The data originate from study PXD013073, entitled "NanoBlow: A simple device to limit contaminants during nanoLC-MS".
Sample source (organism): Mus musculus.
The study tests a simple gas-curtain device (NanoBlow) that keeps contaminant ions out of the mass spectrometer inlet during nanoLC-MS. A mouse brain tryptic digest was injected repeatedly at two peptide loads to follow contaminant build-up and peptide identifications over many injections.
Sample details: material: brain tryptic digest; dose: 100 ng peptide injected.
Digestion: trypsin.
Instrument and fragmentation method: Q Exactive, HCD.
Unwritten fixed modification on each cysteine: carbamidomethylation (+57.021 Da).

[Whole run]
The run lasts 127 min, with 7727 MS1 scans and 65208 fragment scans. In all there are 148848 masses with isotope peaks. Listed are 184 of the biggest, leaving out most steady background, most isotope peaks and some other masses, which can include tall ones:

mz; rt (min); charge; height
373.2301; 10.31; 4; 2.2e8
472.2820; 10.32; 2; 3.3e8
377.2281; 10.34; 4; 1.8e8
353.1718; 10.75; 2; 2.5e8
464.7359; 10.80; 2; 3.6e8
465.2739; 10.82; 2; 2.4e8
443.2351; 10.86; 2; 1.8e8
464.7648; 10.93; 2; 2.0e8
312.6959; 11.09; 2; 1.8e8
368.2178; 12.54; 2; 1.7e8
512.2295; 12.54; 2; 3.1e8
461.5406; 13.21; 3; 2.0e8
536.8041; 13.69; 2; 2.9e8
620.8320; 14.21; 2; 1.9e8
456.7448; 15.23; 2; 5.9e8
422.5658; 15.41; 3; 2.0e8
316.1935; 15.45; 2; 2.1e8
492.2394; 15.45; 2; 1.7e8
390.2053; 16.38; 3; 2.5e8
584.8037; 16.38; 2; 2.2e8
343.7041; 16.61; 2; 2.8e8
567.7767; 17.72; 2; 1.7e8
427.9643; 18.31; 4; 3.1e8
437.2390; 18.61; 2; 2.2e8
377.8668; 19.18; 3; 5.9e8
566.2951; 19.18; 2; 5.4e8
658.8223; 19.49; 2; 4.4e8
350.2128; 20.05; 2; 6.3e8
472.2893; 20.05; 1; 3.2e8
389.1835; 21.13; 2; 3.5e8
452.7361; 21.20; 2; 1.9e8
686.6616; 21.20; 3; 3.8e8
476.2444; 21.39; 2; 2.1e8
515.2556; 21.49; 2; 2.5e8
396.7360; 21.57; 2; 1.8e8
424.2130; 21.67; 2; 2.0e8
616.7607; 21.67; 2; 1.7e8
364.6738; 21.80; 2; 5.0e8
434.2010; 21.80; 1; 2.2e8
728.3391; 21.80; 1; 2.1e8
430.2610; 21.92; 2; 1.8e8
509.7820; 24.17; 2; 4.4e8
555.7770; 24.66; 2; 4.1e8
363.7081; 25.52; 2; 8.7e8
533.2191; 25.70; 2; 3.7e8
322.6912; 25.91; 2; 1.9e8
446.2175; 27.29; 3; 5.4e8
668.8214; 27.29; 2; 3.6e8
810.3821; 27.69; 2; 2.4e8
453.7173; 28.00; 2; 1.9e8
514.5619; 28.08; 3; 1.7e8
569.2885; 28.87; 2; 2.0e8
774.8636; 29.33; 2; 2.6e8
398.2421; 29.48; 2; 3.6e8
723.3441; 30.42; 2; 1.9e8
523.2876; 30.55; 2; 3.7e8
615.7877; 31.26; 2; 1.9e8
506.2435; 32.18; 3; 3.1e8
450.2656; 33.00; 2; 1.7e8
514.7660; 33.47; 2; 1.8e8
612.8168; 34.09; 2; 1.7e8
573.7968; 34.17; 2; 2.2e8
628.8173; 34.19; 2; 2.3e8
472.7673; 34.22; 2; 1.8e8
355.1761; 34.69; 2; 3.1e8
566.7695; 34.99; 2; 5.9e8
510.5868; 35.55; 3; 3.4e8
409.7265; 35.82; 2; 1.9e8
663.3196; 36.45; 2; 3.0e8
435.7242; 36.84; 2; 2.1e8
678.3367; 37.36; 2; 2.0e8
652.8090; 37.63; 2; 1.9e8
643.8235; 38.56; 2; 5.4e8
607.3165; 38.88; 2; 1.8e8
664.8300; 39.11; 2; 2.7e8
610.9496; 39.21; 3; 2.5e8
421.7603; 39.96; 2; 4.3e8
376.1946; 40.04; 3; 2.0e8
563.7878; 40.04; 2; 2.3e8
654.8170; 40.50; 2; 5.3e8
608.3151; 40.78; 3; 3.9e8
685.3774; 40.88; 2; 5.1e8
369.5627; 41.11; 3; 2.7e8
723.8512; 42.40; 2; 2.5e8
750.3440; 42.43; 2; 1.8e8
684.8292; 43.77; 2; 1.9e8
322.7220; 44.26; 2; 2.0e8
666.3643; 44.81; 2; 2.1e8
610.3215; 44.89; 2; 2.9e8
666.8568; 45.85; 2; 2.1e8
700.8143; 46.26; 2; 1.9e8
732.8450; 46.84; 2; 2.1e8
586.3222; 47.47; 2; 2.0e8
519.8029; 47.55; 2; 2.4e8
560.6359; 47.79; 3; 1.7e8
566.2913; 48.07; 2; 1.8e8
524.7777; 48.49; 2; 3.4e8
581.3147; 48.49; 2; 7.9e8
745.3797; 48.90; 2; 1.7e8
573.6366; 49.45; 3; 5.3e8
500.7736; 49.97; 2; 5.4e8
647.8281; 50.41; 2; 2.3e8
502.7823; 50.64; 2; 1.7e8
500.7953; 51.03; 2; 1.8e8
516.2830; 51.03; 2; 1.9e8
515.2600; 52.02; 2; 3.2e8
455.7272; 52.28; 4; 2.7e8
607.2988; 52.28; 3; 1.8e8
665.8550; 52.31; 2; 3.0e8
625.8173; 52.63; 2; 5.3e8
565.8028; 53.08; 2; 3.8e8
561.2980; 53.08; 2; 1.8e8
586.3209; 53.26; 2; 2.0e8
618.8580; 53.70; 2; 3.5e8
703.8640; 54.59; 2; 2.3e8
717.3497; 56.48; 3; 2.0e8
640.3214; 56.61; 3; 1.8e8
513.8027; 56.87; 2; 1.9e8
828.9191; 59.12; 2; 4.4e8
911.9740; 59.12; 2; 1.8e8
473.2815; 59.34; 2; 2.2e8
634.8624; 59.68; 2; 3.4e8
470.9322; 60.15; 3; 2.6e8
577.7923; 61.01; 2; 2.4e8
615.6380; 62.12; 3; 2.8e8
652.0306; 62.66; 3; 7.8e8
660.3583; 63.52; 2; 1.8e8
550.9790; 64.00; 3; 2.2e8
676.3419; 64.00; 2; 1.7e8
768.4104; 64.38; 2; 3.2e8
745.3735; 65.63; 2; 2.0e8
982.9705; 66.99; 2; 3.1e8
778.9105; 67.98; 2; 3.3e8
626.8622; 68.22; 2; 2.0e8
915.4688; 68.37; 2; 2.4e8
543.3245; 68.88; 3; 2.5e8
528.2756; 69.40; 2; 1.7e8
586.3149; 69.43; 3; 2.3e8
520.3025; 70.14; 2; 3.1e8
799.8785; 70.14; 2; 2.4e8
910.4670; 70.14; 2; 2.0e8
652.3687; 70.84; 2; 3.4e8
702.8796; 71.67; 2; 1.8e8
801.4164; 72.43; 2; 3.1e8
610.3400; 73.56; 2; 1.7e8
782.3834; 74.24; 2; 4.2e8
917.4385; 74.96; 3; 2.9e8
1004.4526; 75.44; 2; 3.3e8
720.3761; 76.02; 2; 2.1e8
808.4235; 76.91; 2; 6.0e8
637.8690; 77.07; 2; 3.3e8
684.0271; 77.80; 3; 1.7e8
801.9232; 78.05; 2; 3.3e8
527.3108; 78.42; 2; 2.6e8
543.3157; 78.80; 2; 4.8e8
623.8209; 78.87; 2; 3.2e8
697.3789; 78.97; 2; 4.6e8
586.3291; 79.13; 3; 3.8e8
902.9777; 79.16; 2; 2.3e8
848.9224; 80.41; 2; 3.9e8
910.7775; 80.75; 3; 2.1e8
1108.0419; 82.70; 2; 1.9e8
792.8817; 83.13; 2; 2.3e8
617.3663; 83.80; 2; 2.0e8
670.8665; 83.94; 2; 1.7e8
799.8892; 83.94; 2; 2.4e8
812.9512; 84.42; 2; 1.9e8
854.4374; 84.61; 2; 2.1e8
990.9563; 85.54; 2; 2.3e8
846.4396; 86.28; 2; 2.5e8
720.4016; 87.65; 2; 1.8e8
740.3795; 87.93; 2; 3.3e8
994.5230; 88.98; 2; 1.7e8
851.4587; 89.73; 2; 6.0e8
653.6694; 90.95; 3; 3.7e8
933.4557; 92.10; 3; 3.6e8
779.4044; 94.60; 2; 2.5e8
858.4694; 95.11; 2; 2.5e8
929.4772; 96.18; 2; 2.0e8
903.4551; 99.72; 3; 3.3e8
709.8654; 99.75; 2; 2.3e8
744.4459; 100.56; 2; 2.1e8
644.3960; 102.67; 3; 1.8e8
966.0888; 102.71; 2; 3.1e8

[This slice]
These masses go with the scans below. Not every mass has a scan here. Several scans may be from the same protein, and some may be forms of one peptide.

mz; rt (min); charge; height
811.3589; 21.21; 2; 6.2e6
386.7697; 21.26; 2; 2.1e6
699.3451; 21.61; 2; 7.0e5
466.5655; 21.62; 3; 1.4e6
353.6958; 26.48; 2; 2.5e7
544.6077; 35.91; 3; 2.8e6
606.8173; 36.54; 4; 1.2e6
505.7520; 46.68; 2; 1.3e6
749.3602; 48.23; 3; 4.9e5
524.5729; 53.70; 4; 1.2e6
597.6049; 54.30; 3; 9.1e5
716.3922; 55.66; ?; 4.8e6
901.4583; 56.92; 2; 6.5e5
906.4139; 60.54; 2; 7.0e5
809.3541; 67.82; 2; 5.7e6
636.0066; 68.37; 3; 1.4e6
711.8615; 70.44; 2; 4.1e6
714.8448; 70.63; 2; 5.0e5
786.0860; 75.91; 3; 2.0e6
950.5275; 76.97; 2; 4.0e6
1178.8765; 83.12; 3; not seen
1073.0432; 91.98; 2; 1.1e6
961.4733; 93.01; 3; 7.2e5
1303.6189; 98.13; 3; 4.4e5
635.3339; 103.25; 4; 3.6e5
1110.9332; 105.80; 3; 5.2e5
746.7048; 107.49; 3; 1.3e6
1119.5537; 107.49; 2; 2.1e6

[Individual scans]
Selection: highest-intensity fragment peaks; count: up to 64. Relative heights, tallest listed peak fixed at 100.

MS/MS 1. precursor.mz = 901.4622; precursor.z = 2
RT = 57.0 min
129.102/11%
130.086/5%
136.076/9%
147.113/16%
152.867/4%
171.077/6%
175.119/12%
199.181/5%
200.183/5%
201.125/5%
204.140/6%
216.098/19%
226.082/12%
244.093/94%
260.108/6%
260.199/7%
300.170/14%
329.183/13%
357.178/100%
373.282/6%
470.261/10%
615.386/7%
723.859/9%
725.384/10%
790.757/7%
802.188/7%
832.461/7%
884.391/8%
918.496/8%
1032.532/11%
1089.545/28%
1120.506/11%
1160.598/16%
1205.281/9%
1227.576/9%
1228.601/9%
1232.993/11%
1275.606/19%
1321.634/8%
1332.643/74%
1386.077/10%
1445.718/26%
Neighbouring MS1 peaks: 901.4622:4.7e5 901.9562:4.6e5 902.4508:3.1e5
Candidate: NELLGDAGNSSENQLIK
Est. probability: 0.90
Alternative assignments: none
Source protein: Vesicle transport through interaction with t-SNAREs homolog 1A (Vti1a, Q5FWJ7)
What each peak is: 129.102 y1-H2O | 130.086 y1-NH3 | 147.113 y1 | 216.098 a2 | 226.082 b2-H2O | 244.093 b2 | 260.199 y2 | 329.183 a3 | 357.178 b3 | 373.282 y3 | 470.261 b4 | 615.386 y5 | 918.496 y8 | 1032.532 y9 | 1089.545 y10 | 1160.598 y11 | 1275.606 y12 | 1332.643 y13 | 1445.718 y14

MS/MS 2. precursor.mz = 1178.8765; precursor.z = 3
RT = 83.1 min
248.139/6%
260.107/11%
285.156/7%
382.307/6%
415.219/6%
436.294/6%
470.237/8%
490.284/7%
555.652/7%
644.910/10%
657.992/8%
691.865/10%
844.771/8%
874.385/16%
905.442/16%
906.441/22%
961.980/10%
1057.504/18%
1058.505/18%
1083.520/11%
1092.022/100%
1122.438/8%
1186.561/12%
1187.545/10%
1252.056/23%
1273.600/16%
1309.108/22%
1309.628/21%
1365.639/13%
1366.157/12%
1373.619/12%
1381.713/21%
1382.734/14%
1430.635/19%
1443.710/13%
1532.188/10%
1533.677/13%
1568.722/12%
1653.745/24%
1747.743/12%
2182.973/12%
Candidate: NIGNAGFNEIMECCLPSEDPVKPNPGSDMIAR as its M+2 isotope
Est. probability: 0.60
Alternative assignments: NIGNAGFN[Deamidated]EIMECCLPSEDPVKPNPGSDMIAR as its M+1 isotope, 0.30
Source protein: Arf-GAP with SH3 domain, ANK repeat and PH domain-containing protein 2 (Asap2, Q7SIG6)
What each peak is for the leading candidate: 285.156 b3 | 470.237 b5 | 490.284 y4 | 905.442 y17 2+ | 961.980 y18 2+ | 1057.504 y10 | 1058.505 y10 isotope | 1186.561 y21 2+ | 1252.056 y22 2+ | 1381.713 y13 | 1532.188 y27 2+

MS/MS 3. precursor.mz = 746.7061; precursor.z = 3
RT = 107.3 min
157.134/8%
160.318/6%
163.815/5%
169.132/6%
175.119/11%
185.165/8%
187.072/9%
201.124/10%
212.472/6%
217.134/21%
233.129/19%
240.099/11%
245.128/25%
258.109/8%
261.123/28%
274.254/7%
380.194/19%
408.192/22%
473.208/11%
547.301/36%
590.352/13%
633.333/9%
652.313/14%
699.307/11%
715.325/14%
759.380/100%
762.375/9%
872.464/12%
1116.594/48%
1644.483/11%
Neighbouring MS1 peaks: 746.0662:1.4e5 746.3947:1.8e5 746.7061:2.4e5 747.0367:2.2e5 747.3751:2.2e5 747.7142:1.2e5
Candidate: GEEQSAIPYFPFIPDQPFR
Est. probability: 0.90
Alternative assignments: none
Source protein: Galectin-related protein (Lgalsl, Q8VED9)
What each peak is: 175.119 y1 | 187.072 b2 | 217.134 internal-FP-CO | 233.129 internal-PY-CO | 240.099 internal-EQ-H2O | 245.128 internal-FP | 258.109 internal-EQ | 261.123 internal-PY | 380.194 y6 2+ | 408.192 internal-PYF | 547.301 y4 | 652.313 internal-PYFPF | 715.325 b7 | 759.380 y6 | 872.464 y7 | 1116.594 y9

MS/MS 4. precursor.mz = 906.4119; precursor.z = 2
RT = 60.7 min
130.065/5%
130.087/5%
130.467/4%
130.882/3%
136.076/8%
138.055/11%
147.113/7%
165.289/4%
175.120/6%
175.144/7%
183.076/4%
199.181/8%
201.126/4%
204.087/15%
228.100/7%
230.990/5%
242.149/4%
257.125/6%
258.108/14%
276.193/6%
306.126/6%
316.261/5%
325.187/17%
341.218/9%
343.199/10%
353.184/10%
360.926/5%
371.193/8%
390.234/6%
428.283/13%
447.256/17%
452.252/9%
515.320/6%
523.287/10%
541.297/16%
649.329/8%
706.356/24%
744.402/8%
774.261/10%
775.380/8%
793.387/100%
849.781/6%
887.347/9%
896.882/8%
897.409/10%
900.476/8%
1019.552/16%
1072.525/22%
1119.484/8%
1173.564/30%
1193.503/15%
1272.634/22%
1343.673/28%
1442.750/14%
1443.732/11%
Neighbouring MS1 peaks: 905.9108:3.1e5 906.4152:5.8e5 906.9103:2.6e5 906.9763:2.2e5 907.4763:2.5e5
Candidate: none found

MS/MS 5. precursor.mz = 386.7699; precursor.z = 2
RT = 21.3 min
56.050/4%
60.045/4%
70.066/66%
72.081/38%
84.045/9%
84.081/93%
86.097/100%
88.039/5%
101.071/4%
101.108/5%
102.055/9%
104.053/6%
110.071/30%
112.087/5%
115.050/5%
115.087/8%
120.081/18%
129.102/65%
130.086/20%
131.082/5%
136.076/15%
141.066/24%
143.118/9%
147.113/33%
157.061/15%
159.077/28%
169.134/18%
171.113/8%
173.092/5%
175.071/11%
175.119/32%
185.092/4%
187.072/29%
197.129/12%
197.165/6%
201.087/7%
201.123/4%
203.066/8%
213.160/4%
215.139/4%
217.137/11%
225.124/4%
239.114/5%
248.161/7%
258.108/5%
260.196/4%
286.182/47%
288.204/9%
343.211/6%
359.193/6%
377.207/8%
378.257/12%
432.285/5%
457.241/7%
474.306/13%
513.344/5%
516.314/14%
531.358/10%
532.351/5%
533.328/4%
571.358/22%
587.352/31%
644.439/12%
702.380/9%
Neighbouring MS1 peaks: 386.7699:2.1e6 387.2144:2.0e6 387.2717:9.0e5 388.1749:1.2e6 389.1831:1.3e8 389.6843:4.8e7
Candidate: KLVTAIK
Est. probability: 0.95
Alternative assignments: none
Source protein: Selenoprotein W (Selenow, P63300)
What each peak is: 72.081 V immonium | 84.081 K-NH3 immonium | 86.097 L/I immonium | 101.108 a1 | 129.102 y1-H2O | 130.086 y1-NH3 | 147.113 y1 | 260.196 y2 | 378.257 precursor-NH3 2+ | 432.285 y4 | 513.344 b5 | 531.358 y5 | 644.439 y6

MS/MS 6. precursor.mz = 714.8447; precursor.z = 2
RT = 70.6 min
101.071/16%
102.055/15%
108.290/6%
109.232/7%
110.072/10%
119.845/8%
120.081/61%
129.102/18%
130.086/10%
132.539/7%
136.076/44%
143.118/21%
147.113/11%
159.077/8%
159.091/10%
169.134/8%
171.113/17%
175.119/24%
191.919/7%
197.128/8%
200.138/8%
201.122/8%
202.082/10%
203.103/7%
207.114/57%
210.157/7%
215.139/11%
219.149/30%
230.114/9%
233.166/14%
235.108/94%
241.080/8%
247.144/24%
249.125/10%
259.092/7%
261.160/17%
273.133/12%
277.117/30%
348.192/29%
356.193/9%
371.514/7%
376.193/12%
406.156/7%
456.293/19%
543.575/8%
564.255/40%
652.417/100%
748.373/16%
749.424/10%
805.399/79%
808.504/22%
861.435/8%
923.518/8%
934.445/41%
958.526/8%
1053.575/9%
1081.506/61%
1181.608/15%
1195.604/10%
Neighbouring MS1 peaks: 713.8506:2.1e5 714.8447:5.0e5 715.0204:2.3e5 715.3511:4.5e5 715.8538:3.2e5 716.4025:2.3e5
Candidate: AYIFEGALGMSNR
Est. probability: 0.90
Alternative assignments: none
Source protein: Vacuolar ATPase assembly integral membrane protein Vma21 (Vma21, Q78T54)
What each peak is: 102.055 E immonium | 120.081 F immonium | 136.076 Y immonium | 143.118 internal-LG-CO | 171.113 internal-LG | 175.119 y1 | 202.082 internal-SN | 207.114 a2 | 233.166 internal-IF-CO | 235.108 b2 | 249.125 internal-FE-CO | 261.160 internal-IF | 277.117 internal-FE | 348.192 b3 | 376.193 y3 | 564.255 y5 | 748.373 y7 | 805.399 y8 | 934.445 y9 | 1081.506 y10

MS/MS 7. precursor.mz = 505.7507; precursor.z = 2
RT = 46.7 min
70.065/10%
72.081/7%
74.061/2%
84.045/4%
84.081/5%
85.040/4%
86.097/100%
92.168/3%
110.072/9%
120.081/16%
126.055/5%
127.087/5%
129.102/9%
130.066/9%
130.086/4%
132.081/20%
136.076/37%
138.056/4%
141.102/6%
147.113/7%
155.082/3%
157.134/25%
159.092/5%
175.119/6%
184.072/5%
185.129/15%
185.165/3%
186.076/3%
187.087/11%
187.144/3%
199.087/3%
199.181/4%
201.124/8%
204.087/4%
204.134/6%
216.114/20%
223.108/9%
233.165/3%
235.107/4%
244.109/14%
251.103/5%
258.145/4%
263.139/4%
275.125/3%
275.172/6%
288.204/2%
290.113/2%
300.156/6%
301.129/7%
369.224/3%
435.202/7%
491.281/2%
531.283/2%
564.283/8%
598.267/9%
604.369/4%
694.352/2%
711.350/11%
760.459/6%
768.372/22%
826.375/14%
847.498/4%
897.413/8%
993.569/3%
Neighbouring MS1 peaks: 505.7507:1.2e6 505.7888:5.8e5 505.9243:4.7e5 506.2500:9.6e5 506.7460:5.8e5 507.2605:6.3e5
Candidate: LADFGSCLK
Est. probability: 0.99
Alternative assignments: none
Source protein: Serine/threonine-protein kinase MRCK beta (Cdc42bpb, Q7TT50) (or a close relative)
What each peak is: 84.081 K-NH3 immonium | 86.097 L/I immonium | 120.081 F immonium | 129.102 y1-H2O | 130.086 y1-NH3 | 147.113 y1 | 157.134 a2 | 185.129 b2 | 300.156 b3 | 564.283 y5 | 711.350 y6 | 826.375 y7 | 897.413 y8

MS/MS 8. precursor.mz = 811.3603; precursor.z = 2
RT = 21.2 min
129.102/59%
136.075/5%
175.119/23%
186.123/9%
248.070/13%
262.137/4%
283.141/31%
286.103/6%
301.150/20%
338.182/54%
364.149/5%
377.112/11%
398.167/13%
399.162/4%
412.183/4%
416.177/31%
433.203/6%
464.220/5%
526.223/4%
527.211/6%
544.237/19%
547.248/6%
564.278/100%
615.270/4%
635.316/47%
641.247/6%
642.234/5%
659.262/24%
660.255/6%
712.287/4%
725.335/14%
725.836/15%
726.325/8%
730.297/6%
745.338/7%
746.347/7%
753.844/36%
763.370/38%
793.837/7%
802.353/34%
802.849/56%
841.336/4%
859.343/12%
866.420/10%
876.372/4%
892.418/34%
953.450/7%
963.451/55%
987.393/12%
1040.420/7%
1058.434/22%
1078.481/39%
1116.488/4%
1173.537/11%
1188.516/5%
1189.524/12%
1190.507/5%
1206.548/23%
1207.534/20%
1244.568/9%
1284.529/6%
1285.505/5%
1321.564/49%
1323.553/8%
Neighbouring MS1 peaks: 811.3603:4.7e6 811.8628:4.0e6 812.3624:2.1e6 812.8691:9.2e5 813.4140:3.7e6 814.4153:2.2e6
Candidate: N[Deamidated]GKDQDAEQAPEYR
Est. probability: 0.99
Alternative assignments: none
Source protein: Myelin-oligodendrocyte glycoprotein (Mog, Q61885)
What each peak is: 136.075 Y immonium | 175.119 y1 | 186.123 internal-GK | 283.141 b3-H2O | 301.150 b3 | 338.182 y2 | 398.167 b4-H2O | 416.177 b4 | 526.223 b5-H2O | 527.211 b5-NH3 | 544.237 b5 | 547.248 y4-NH3 | 564.278 y4 | 635.316 y5 | 641.247 b6-H2O | 642.234 b6-NH3 | 659.262 b6 | 712.287 b7-H2O | 725.335 y12 2+ | 725.836 y12 2+ isotope | 730.297 b7 | 745.338 y13-NH3 2+ | 746.347 y6-NH3 | 753.844 y13 2+ | 763.370 y6 | 802.353 precursor-H2O 2+ | 802.849 precursor-NH3 2+ | 841.336 b8-H2O | 859.343 b8 | 892.418 y7 | 963.451 y8 | 987.393 b9 | 1040.420 b10-H2O | 1058.434 b10 | 1078.481 y9 | 1188.516 y10-H2O | 1189.524 y10-NH3 | 1206.548 y10 | 1284.529 b12 | 1321.564 y11

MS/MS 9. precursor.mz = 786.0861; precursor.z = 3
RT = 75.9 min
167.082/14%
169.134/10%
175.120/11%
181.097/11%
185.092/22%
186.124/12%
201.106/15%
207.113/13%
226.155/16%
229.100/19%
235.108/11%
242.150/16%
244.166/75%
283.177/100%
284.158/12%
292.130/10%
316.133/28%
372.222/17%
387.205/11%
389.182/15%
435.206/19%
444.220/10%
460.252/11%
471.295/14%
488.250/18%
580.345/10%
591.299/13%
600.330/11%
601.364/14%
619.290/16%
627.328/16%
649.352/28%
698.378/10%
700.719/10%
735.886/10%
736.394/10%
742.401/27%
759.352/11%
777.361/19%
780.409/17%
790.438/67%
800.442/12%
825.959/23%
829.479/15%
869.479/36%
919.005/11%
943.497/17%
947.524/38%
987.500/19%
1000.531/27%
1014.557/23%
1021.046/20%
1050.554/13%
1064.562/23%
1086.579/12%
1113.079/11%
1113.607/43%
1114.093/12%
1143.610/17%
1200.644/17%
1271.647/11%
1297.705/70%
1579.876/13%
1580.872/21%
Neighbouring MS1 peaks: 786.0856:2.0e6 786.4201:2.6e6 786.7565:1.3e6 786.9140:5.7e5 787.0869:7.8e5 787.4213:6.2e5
Candidate: MPSFGVSAPGKPSLEASLEVGAPK
Est. probability: 0.99
Alternative assignments: none
Source protein: AHNAK nucleoprotein 2 (Ahnak2, A0A7N9VR94)
What each peak is: 167.082 internal-PS-H2O | 185.092 internal-PS | 186.124 internal-GK | 201.106 a2 | 207.113 internal-SF-CO | 226.155 y2-H2O | 229.100 b2 | 235.108 internal-SF | 244.166 y2 | 283.177 internal-PGK | 292.130 internal-SFG | 316.133 b3 | 372.222 y4 | 389.182 internal-PSFG | 471.295 y5 | 488.250 internal-PSFGV | 580.345 internal-PGKPSL | 591.299 a6 | 600.330 y6 | 619.290 b6 | 649.352 y13 2+ | 742.401 y23 3+ | 759.352 b8-H2O | 777.361 b8 | 780.409 precursor-NH3 3+ | 790.438 y16 2+ | 800.442 y8 | 825.959 y17 2+ | 869.479 y18 2+ | 919.005 y19 2+ | 947.524 y20 2+ | 1000.531 y10 | 1021.046 y21 2+ | 1064.562 y22 2+ | 1113.079 y23 2+ | 1113.607 y11 | 1200.644 y12 | 1297.705 y13 | 1579.876 y16 | 1580.872 y16 isotope

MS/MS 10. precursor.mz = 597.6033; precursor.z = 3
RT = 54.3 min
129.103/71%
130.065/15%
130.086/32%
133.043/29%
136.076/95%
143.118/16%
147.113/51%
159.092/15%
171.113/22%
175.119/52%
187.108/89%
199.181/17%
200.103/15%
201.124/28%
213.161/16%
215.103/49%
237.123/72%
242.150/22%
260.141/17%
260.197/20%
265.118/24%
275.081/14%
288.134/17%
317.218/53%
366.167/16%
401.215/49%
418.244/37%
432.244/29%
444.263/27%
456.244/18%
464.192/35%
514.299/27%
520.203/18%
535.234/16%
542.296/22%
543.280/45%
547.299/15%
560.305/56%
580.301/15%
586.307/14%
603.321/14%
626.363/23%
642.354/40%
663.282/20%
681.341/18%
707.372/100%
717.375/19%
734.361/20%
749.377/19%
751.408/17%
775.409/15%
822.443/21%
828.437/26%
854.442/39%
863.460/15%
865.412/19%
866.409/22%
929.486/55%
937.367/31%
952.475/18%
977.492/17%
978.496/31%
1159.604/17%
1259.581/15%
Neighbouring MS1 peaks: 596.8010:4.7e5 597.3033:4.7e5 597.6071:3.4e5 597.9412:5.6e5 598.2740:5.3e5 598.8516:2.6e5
Candidate: YYHAQCNFFQDGLK
Est. probability: 0.99
Alternative assignments: none
Source protein: Arf-GAP with SH3 domain, ANK repeat and PH domain-containing protein 1 (Asap1, Q9QWY8)
What each peak is: 129.103 y1-H2O | 130.086 y1-NH3 | 133.043 C(cam) immonium | 136.076 Y immonium | 147.113 y1 | 260.197 y2 | 317.218 y3 | 432.244 y4 | 464.192 b3 | 535.234 b4 | 542.296 y5-H2O | 543.280 y5-NH3 | 560.305 y5 | 663.282 b5 | 707.372 y6 | 854.442 y7 | 937.367 b7

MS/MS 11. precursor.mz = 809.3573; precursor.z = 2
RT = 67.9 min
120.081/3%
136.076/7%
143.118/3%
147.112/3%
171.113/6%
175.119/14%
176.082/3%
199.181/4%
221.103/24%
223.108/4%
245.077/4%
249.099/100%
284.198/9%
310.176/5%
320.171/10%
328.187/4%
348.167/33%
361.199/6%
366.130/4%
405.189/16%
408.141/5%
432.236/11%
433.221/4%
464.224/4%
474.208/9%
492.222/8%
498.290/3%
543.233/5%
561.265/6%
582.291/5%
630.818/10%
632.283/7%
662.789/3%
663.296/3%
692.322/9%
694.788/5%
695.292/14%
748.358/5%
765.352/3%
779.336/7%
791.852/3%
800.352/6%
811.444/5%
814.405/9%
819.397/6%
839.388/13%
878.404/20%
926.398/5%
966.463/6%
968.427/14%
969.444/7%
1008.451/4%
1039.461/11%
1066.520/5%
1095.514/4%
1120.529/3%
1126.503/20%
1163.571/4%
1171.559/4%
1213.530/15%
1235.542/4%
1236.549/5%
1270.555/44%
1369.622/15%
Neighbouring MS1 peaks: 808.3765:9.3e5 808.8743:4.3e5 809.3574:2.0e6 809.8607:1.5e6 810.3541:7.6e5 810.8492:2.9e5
Candidate: [Gln->pyro-Glu]-QHVGSSAEFMEAWR
Est. probability: 0.99
Alternative assignments: none
Source protein: Calretinin (Calb2, Q08331)
What each peak is: 120.081 F immonium | 175.119 y1 | 221.103 a2 | 249.099 b2 | 320.171 a3 | 348.167 b3 | 361.199 y2 | 405.189 b4 | 432.236 y3 | 464.224 a5 | 474.208 b5-H2O | 492.222 b5 | 632.283 b7-H2O | 692.322 y5 | 779.336 b8 | 800.352 precursor-H2O 2+ | 839.388 y6 | 926.398 b9 | 968.427 y7 | 1039.461 y8 | 1126.503 y9 | 1213.530 y10 | 1270.555 y11 | 1369.622 y12

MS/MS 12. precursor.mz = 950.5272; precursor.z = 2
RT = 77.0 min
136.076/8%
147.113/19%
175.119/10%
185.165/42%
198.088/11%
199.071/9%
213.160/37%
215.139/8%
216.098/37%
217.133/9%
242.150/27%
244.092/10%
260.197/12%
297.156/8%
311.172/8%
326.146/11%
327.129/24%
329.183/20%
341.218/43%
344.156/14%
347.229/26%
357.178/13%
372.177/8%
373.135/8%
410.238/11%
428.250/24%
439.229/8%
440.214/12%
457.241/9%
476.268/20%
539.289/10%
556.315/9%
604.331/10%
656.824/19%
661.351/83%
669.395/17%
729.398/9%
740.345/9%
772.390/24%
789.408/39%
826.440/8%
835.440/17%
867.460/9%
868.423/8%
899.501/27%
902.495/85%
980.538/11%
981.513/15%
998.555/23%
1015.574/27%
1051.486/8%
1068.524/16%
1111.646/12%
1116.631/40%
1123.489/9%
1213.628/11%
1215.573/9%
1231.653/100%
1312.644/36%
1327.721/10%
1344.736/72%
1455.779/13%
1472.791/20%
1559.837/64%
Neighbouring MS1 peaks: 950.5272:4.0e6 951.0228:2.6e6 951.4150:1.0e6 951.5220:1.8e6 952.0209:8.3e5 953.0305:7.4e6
Candidate: VLQSQLDTLLQGQESIK
Est. probability: 0.99
Alternative assignments: none
Source protein: Tripartite motif-containing protein 2 (Trim2, Q9ESN6)
What each peak is: 147.113 y1 | 185.165 a2 | 198.088 internal-QS-H2O | 213.160 b2 | 215.139 internal-TL | 216.098 internal-QS | 242.150 internal-LQ | 260.197 y2 | 311.172 internal-LQS-H2O | 326.146 internal-QSQ-H2O | 329.183 internal-LQS | 341.218 b3 | 344.156 internal-QSQ | 347.229 y3 | 357.178 internal-QLD | 410.238 b4-H2O | 428.250 b4 | 457.241 internal-LQSQ | 476.268 y4 | 539.289 b5-NH3 | 556.315 b5 | 604.331 y5 | 661.351 y6 | 669.395 b6 | 772.390 y7-NH3 | 789.408 y7 | 835.440 y15-H2O 2+ | 867.460 b8-H2O | 902.495 y8 | 980.538 b9-H2O | 981.513 b9-NH3 | 998.555 b9 | 1015.574 y9 | 1111.646 b10 | 1116.631 y10 | 1213.628 y11-H2O | 1231.653 y11 | 1327.721 y12-NH3 | 1344.736 y12 | 1455.779 y13-NH3 | 1472.791 y13 | 1559.837 y14

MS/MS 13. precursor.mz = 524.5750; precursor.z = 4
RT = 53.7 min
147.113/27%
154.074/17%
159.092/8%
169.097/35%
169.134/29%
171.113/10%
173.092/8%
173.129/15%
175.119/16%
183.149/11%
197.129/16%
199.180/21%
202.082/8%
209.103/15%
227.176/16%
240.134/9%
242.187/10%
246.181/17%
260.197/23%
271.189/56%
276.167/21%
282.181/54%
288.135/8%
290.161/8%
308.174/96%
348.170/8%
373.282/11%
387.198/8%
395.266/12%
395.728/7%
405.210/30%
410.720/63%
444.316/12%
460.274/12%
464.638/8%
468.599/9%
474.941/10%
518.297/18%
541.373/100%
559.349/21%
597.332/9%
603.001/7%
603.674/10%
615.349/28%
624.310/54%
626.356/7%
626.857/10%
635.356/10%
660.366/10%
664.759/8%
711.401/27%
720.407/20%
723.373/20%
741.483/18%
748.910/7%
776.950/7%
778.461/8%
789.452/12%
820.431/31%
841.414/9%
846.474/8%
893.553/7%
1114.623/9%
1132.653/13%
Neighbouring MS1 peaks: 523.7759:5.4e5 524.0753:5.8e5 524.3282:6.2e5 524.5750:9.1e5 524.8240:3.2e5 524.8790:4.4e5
Candidate: unknown

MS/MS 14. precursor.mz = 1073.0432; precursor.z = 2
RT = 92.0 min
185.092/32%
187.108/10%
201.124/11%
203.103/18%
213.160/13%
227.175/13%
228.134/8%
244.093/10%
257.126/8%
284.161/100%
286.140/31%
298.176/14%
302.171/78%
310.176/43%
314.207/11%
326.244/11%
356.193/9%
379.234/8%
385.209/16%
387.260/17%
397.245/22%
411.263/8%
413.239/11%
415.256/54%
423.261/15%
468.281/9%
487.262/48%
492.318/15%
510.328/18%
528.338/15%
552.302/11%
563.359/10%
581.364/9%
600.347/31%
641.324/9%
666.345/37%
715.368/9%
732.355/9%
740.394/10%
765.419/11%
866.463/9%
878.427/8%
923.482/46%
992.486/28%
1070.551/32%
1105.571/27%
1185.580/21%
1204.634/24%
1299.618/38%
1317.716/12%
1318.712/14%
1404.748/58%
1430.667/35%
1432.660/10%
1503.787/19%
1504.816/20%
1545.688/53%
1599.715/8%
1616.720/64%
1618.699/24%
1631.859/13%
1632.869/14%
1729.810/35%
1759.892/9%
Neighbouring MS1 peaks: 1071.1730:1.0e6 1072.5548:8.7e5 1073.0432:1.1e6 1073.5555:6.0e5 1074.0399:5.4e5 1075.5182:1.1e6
Candidate: unassigned
Several fragments fit a peptide of similar m/z: TTVLLADMNDFGTVNEIYK (2+, m/z 1072.53): 203.103 b2 | 302.171 b3 | 310.176 y2 | 415.256 b4 | 423.261 y3 | 528.338 b5 | 552.302 y4 | 666.345 y5 | 765.419 y6 | 866.463 y7 | 923.482 y8 | 1070.551 y9 | 1185.580 y10 | 1299.618 y11 | 1430.667 y12 | 1545.688 y13 | 1616.720 y14 | 1729.810 y15

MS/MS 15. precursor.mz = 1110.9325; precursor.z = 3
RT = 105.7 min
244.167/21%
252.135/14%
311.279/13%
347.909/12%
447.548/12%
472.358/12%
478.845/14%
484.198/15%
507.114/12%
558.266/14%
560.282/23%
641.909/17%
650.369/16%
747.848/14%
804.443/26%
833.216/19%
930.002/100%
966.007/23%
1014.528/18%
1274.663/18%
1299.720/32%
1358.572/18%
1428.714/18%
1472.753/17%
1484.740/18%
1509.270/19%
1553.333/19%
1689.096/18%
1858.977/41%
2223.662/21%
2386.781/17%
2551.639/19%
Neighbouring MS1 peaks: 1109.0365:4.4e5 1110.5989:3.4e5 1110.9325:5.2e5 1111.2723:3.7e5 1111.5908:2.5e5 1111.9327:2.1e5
Candidate: LLSSGPDLTLQ[Deamidated]FQAPPGPPNPGLGQGFVLHFK
Est. probability: 0.35
Alternative assignments: LLSSGPDLTLQFQ[Deamidated]APPGPPNPGLGQGFVLHFK, 0.15
Source protein: Seizure 6-like protein 2 (Sez6l2, Q4V9Z5), if the peptide is right
What each peak is for the leading candidate: 252.135 internal-PPG | 560.282 internal-PPGPPN | 650.369 y12 2+ | 804.443 y15 2+ | 930.002 y18 2+ | 1274.663 y24 2+ | 1299.720 y12 | 1428.714 y27-NH3 2+ | 1472.753 b14 | 1509.270 y29 2+ | 1858.977 y18

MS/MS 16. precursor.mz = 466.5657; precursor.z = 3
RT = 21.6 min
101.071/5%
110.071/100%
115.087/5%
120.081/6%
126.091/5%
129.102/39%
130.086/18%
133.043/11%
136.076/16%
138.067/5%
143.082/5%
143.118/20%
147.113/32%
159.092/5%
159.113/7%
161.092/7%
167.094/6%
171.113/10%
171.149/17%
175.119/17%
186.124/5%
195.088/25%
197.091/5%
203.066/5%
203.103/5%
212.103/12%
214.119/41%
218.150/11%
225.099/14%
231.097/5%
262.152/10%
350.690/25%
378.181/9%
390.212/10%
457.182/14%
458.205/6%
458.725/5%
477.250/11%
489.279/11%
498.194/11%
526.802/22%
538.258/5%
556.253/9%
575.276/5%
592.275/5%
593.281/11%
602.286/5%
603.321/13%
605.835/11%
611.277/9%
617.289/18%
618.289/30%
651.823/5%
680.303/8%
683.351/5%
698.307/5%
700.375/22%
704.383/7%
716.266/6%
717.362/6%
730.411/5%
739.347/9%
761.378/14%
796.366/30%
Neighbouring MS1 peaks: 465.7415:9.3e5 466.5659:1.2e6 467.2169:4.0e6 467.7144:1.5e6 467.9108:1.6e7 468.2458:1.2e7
Candidate: SHTGDLSPNVQSR
Est. probability: 0.99
Alternative assignments: none
Source protein: Arf-GAP with SH3 domain, ANK repeat and PH domain-containing protein 1 (Asap1, Q9QWY8)
What each peak is: 101.071 Q immonium | 110.071 H immonium | 175.119 y1 | 225.099 b2 | 262.152 y2 | 350.690 y6 2+ | 390.212 y3 | 489.279 y4 | 498.194 b5 | 603.321 y5 | 611.277 b6 | 680.303 b7-H2O | 683.351 y6-NH3 | 698.307 b7 | 700.375 y6
Likely co-fragmented peptide: HGFDVCAK (2+, m/z 467.22): 147.113 y1 | 195.088 b2 | 218.150 y2 | 378.181 y3 | 457.182 b4 | 477.250 y4 | 556.253 b5 | 592.275 y5 | 739.347 y6 | 796.366 y7

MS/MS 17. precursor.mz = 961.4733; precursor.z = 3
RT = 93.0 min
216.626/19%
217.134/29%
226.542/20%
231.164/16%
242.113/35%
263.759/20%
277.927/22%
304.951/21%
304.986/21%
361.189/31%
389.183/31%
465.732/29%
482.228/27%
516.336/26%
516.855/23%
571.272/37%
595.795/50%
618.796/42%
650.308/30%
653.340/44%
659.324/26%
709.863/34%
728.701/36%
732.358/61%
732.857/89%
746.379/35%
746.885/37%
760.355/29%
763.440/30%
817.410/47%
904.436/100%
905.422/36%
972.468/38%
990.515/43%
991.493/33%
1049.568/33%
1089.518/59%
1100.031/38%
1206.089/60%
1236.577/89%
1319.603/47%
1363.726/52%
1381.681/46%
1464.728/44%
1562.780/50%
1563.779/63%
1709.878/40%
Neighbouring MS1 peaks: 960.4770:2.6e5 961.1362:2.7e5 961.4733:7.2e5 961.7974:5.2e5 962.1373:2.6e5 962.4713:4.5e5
Candidate: none found

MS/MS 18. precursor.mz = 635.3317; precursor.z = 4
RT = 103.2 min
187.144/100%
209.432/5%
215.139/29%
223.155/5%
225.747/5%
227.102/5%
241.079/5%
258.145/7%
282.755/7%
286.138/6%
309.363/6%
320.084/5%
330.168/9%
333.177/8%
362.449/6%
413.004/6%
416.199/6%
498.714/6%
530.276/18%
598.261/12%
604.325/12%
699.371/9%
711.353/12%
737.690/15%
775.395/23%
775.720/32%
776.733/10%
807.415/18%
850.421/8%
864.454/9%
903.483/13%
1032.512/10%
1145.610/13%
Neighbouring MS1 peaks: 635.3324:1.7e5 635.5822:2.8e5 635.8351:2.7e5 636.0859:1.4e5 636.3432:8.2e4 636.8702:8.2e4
Candidate: TLLTDMHLPSFHLEDALASIGEK
Est. probability: 0.90
Alternative assignments: none
Source protein: T-complex protein 11-like protein 1 (Tcp11l1, Q8BTG3)
What each peak is: 187.144 a2 | 215.139 b2 | 258.145 y2-H2O | 330.168 internal-LTD | 333.177 y3 | 604.325 y6 | 737.690 y20 3+ | 775.395 y21 3+ | 807.415 y15 2+ | 903.483 y9 | 1032.512 y10 | 1145.610 y11

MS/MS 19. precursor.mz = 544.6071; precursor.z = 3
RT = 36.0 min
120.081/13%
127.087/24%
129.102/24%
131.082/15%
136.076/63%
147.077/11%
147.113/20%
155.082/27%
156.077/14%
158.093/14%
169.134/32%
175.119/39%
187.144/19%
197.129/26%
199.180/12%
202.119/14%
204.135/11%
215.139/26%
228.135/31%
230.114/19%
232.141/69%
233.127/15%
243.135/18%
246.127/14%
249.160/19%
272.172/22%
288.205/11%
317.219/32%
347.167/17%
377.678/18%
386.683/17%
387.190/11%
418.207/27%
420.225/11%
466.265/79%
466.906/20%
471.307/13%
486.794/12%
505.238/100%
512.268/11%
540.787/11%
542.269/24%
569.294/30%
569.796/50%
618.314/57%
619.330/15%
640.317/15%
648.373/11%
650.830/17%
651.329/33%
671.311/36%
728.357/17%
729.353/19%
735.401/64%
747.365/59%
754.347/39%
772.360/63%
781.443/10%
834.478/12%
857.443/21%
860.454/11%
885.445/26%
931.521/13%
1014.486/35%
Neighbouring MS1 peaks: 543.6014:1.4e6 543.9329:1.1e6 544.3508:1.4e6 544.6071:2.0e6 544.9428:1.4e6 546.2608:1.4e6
Candidate: RQEGAETLELSADGR
Est. probability: 0.99
Alternative assignments: none
Source protein: Vesicular glutamate transporter 1 (Slc17a7, Q3TXX4)
What each peak is: 158.093 y1-NH3 | 175.119 y1 | 232.141 y2 | 347.167 y3 | 377.678 b7-H2O 2+ | 386.683 b7 2+ | 387.190 internal-LSAD | 418.207 y4 | 505.238 y5 | 542.269 b5 | 671.311 b6 | 729.353 b14 2+ | 747.365 y7 | 754.347 b7-H2O | 772.360 b7 | 857.443 a8 | 860.454 y8 | 885.445 b8 | 1014.486 b9

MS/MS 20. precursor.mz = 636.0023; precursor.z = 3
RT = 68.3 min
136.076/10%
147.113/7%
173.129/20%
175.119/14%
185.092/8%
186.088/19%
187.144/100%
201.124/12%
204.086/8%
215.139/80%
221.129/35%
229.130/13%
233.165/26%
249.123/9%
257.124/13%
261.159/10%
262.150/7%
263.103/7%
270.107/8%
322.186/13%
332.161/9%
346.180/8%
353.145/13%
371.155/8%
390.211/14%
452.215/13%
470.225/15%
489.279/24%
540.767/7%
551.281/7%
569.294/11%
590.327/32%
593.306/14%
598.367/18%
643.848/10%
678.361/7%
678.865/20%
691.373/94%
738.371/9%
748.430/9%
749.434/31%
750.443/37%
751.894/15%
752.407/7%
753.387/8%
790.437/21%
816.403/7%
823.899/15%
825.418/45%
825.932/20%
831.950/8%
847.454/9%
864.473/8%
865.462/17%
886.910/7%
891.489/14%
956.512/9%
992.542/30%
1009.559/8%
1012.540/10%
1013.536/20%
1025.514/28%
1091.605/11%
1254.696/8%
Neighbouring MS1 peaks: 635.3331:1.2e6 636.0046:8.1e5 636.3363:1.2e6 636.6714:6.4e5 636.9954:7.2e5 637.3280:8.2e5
Candidate: TIMPDGTVVTTVTTVQSR
Est. probability: 0.99
Alternative assignments: none
Source protein: Phospholipid transfer protein C2CD2L (C2cd2l, Q80X80)
What each peak is: 175.119 y1 | 187.144 a2 | 215.139 b2 | 262.150 y2 | 270.107 internal-PDG | 346.180 b3 | 371.155 internal-PDGT | 390.211 y3 | 470.225 internal-PDGTV | 489.279 y4 | 569.294 internal-PDGTVV | 590.327 y5 | 691.373 y6 | 790.437 y7 | 891.489 y8 | 992.542 y9 | 1091.605 y10

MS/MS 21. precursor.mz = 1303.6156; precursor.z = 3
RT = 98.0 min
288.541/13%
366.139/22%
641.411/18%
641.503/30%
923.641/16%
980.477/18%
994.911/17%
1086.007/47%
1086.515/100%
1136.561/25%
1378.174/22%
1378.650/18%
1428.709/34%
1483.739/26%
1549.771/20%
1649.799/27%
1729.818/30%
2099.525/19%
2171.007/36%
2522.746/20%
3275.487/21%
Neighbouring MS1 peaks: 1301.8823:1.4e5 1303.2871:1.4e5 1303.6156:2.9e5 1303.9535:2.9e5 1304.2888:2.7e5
Candidate: TM[Oxidation]MACGGSIQTSVN[Deamidated]ALVPDVLGHCQVFEETQIGGER
Est. probability: 0.30
Alternative assignments: TM[Oxidation]MACGGSIQTSVNALVPDVLGHCQ[Deamidated]VFEETQIGGER, 0.10; TM[Oxidation]MACGGSIQTSVNALVPDVLGHCQVFEETQ[Deamidated]IGGER, 0.05; TMM[Oxidation]ACGGSIQTSVNALVPDVLGHCQ[Deamidated]VFEETQIGGER, 0.05
Source protein: T-complex protein 1 subunit eta (Cct7, P80313), if the peptide is right
What each peak is for the leading candidate: 1086.007 y19 2+ | 1086.515 y19 2+ isotope | 1378.174 y25 2+ | 1428.709 y26 2+ | 1483.739 y27-H2O 2+ | 1649.799 y31 2+ | 1729.818 y32 2+ | 2171.007 y19

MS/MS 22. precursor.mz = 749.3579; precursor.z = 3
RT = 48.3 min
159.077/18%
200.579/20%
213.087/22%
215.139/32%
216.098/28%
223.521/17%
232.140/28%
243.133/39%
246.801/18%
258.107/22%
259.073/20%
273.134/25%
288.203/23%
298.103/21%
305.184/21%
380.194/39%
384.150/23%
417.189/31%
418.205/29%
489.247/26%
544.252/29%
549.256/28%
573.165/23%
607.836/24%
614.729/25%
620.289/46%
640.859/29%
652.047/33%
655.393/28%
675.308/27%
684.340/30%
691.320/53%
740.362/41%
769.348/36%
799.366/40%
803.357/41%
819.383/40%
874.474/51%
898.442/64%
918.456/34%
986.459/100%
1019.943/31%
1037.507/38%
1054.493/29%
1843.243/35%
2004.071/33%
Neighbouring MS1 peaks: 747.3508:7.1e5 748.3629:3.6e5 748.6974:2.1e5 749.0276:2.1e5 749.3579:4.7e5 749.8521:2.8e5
Candidate: EEKPGAALESGAGEVQAAEDASK as its M+2 isotope
Est. probability: 0.90
Alternative assignments: none
Source protein: APC membrane recruitment protein 2 (Amer2, Q8CCJ4)
What each peak is: 305.184 y3 | 544.252 y11-NH3 2+ | 549.256 y5 | 620.289 y6 | 691.320 y7 | 819.383 y8 | 918.456 y9

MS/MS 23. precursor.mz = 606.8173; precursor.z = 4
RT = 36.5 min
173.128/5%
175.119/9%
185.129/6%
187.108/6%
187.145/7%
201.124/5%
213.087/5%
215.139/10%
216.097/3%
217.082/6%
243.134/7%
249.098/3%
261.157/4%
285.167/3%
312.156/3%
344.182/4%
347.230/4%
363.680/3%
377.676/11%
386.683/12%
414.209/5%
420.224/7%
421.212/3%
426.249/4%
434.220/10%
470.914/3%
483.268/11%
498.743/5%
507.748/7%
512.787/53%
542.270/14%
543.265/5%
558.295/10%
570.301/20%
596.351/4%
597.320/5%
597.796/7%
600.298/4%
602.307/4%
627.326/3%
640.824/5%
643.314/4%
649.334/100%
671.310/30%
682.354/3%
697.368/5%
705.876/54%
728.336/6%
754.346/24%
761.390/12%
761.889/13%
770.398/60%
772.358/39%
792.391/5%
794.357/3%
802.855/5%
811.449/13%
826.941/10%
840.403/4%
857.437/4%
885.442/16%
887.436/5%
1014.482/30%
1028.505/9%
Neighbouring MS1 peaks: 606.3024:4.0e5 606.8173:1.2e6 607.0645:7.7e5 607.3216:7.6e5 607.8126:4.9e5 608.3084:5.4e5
Compared with scan 19, this peptide measures about 792.44 Da heavier. The peaks in common include scan 19's b5, b6, b7, b7 2+, b8, b9 and y1.
Candidate: RQEGAETLELSADGRPVTTHTR
Est. probability: 0.99
Alternative assignments: none
Source protein: Vesicular glutamate transporter 1 (Slc17a7, Q3TXX4)
What each peak is: 173.128 internal-LS-CO | 175.119 y1 | 187.145 internal-TL-CO | 201.124 internal-LS | 215.139 internal-TL | 243.134 internal-LE | 285.167 b2 | 344.182 internal-ETL | 377.676 b7-H2O 2+ | 386.683 b7 2+ | 414.209 b3 | 434.220 b8-H2O 2+ | 498.743 b9-H2O 2+ | 507.748 b9 2+ | 512.787 y9 2+ | 542.270 b5 | 570.301 y10 2+ | 602.307 precursor-H2O 4+ | 640.824 y12-NH3 2+ | 643.314 a6 | 649.334 y12 2+ | 671.310 b6 | 697.368 y6-NH3 | 705.876 y13 2+ | 754.346 b7-H2O | 761.390 y14-H2O 2+ | 761.889 y14-NH3 2+ | 770.398 y14 2+ | 772.358 b7 | 811.449 y7 | 826.941 y15 2+ | 885.442 b8 | 1014.482 b9

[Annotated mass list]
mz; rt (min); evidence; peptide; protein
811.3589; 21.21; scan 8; N[Deamidated]GKDQDAEQAPEYR; Mog
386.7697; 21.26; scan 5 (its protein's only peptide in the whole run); KLVTAIK; Selenow (rests on one peptide)
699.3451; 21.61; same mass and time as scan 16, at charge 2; SHTGDLSPNVQSR; Asap1
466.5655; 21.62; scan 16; SHTGDLSPNVQSR; Asap1
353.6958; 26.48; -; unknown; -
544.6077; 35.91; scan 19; RQEGAETLELSADGR; Slc17a7
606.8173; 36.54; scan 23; RQEGAETLELSADGRPVTTHTR; Slc17a7
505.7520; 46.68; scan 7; LADFGSCLK; Cdc42bpb (or a close relative)
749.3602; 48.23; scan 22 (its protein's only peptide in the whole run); EEKPGAALESGAGEVQAAEDASK as its M+2 isotope; Amer2 (rests on one peptide)
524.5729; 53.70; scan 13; unknown; -
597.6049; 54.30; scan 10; YYHAQCNFFQDGLK; Asap1
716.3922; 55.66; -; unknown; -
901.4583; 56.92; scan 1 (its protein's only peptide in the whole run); NELLGDAGNSSENQLIK; Vti1a (rests on one peptide)
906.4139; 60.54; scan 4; unknown; -
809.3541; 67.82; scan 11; [Gln->pyro-Glu]-QHVGSSAEFMEAWR; Calb2
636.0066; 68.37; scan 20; TIMPDGTVVTTVTTVQSR; C2cd2l
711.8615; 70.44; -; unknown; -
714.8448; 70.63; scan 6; AYIFEGALGMSNR; Vma21
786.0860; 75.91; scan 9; MPSFGVSAPGKPSLEASLEVGAPK; Ahnak2
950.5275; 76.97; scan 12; VLQSQLDTLLQGQESIK; Trim2
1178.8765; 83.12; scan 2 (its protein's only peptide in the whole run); NIGNAGFNEIMECCLPSEDPVKPNPGSDMIAR as its M+2 isotope (uncertain); Asap2 (rests on one peptide)
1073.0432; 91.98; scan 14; unknown; -
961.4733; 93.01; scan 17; unknown; -
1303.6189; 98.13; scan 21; TM[Oxidation]MACGGSIQTSVN[Deamidated]ALVPDVLGHCQVFEETQIGGER (only a guess); Cct7, if the peptide is right
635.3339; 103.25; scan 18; TLLTDMHLPSFHLEDALASIGEK; Tcp11l1
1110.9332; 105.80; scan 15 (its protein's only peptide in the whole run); LLSSGPDLTLQ[Deamidated]FQAPPGPPNPGLGQGFVLHFK (only a guess); Sez6l2, if the peptide is right (rests on one peptide)
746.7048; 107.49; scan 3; GEEQSAIPYFPFIPDQPFR; Lgalsl
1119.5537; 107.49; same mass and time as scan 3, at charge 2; GEEQSAIPYFPFIPDQPFR; Lgalsl

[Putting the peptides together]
- Scans 10 and 16: 2 peptides of Arf-GAP with SH3 domain, ANK repeat and PH domain-containing protein 1 (Asap1, Q9QWY8). These scans cover residues 243-256 and 1039-1051 of its 1147 residues.
- Scans 19 and 23: 2 peptides of Vesicular glutamate transporter 1 (Slc17a7, Q3TXX4). These scans cover residues 26-47 of its 560 residues.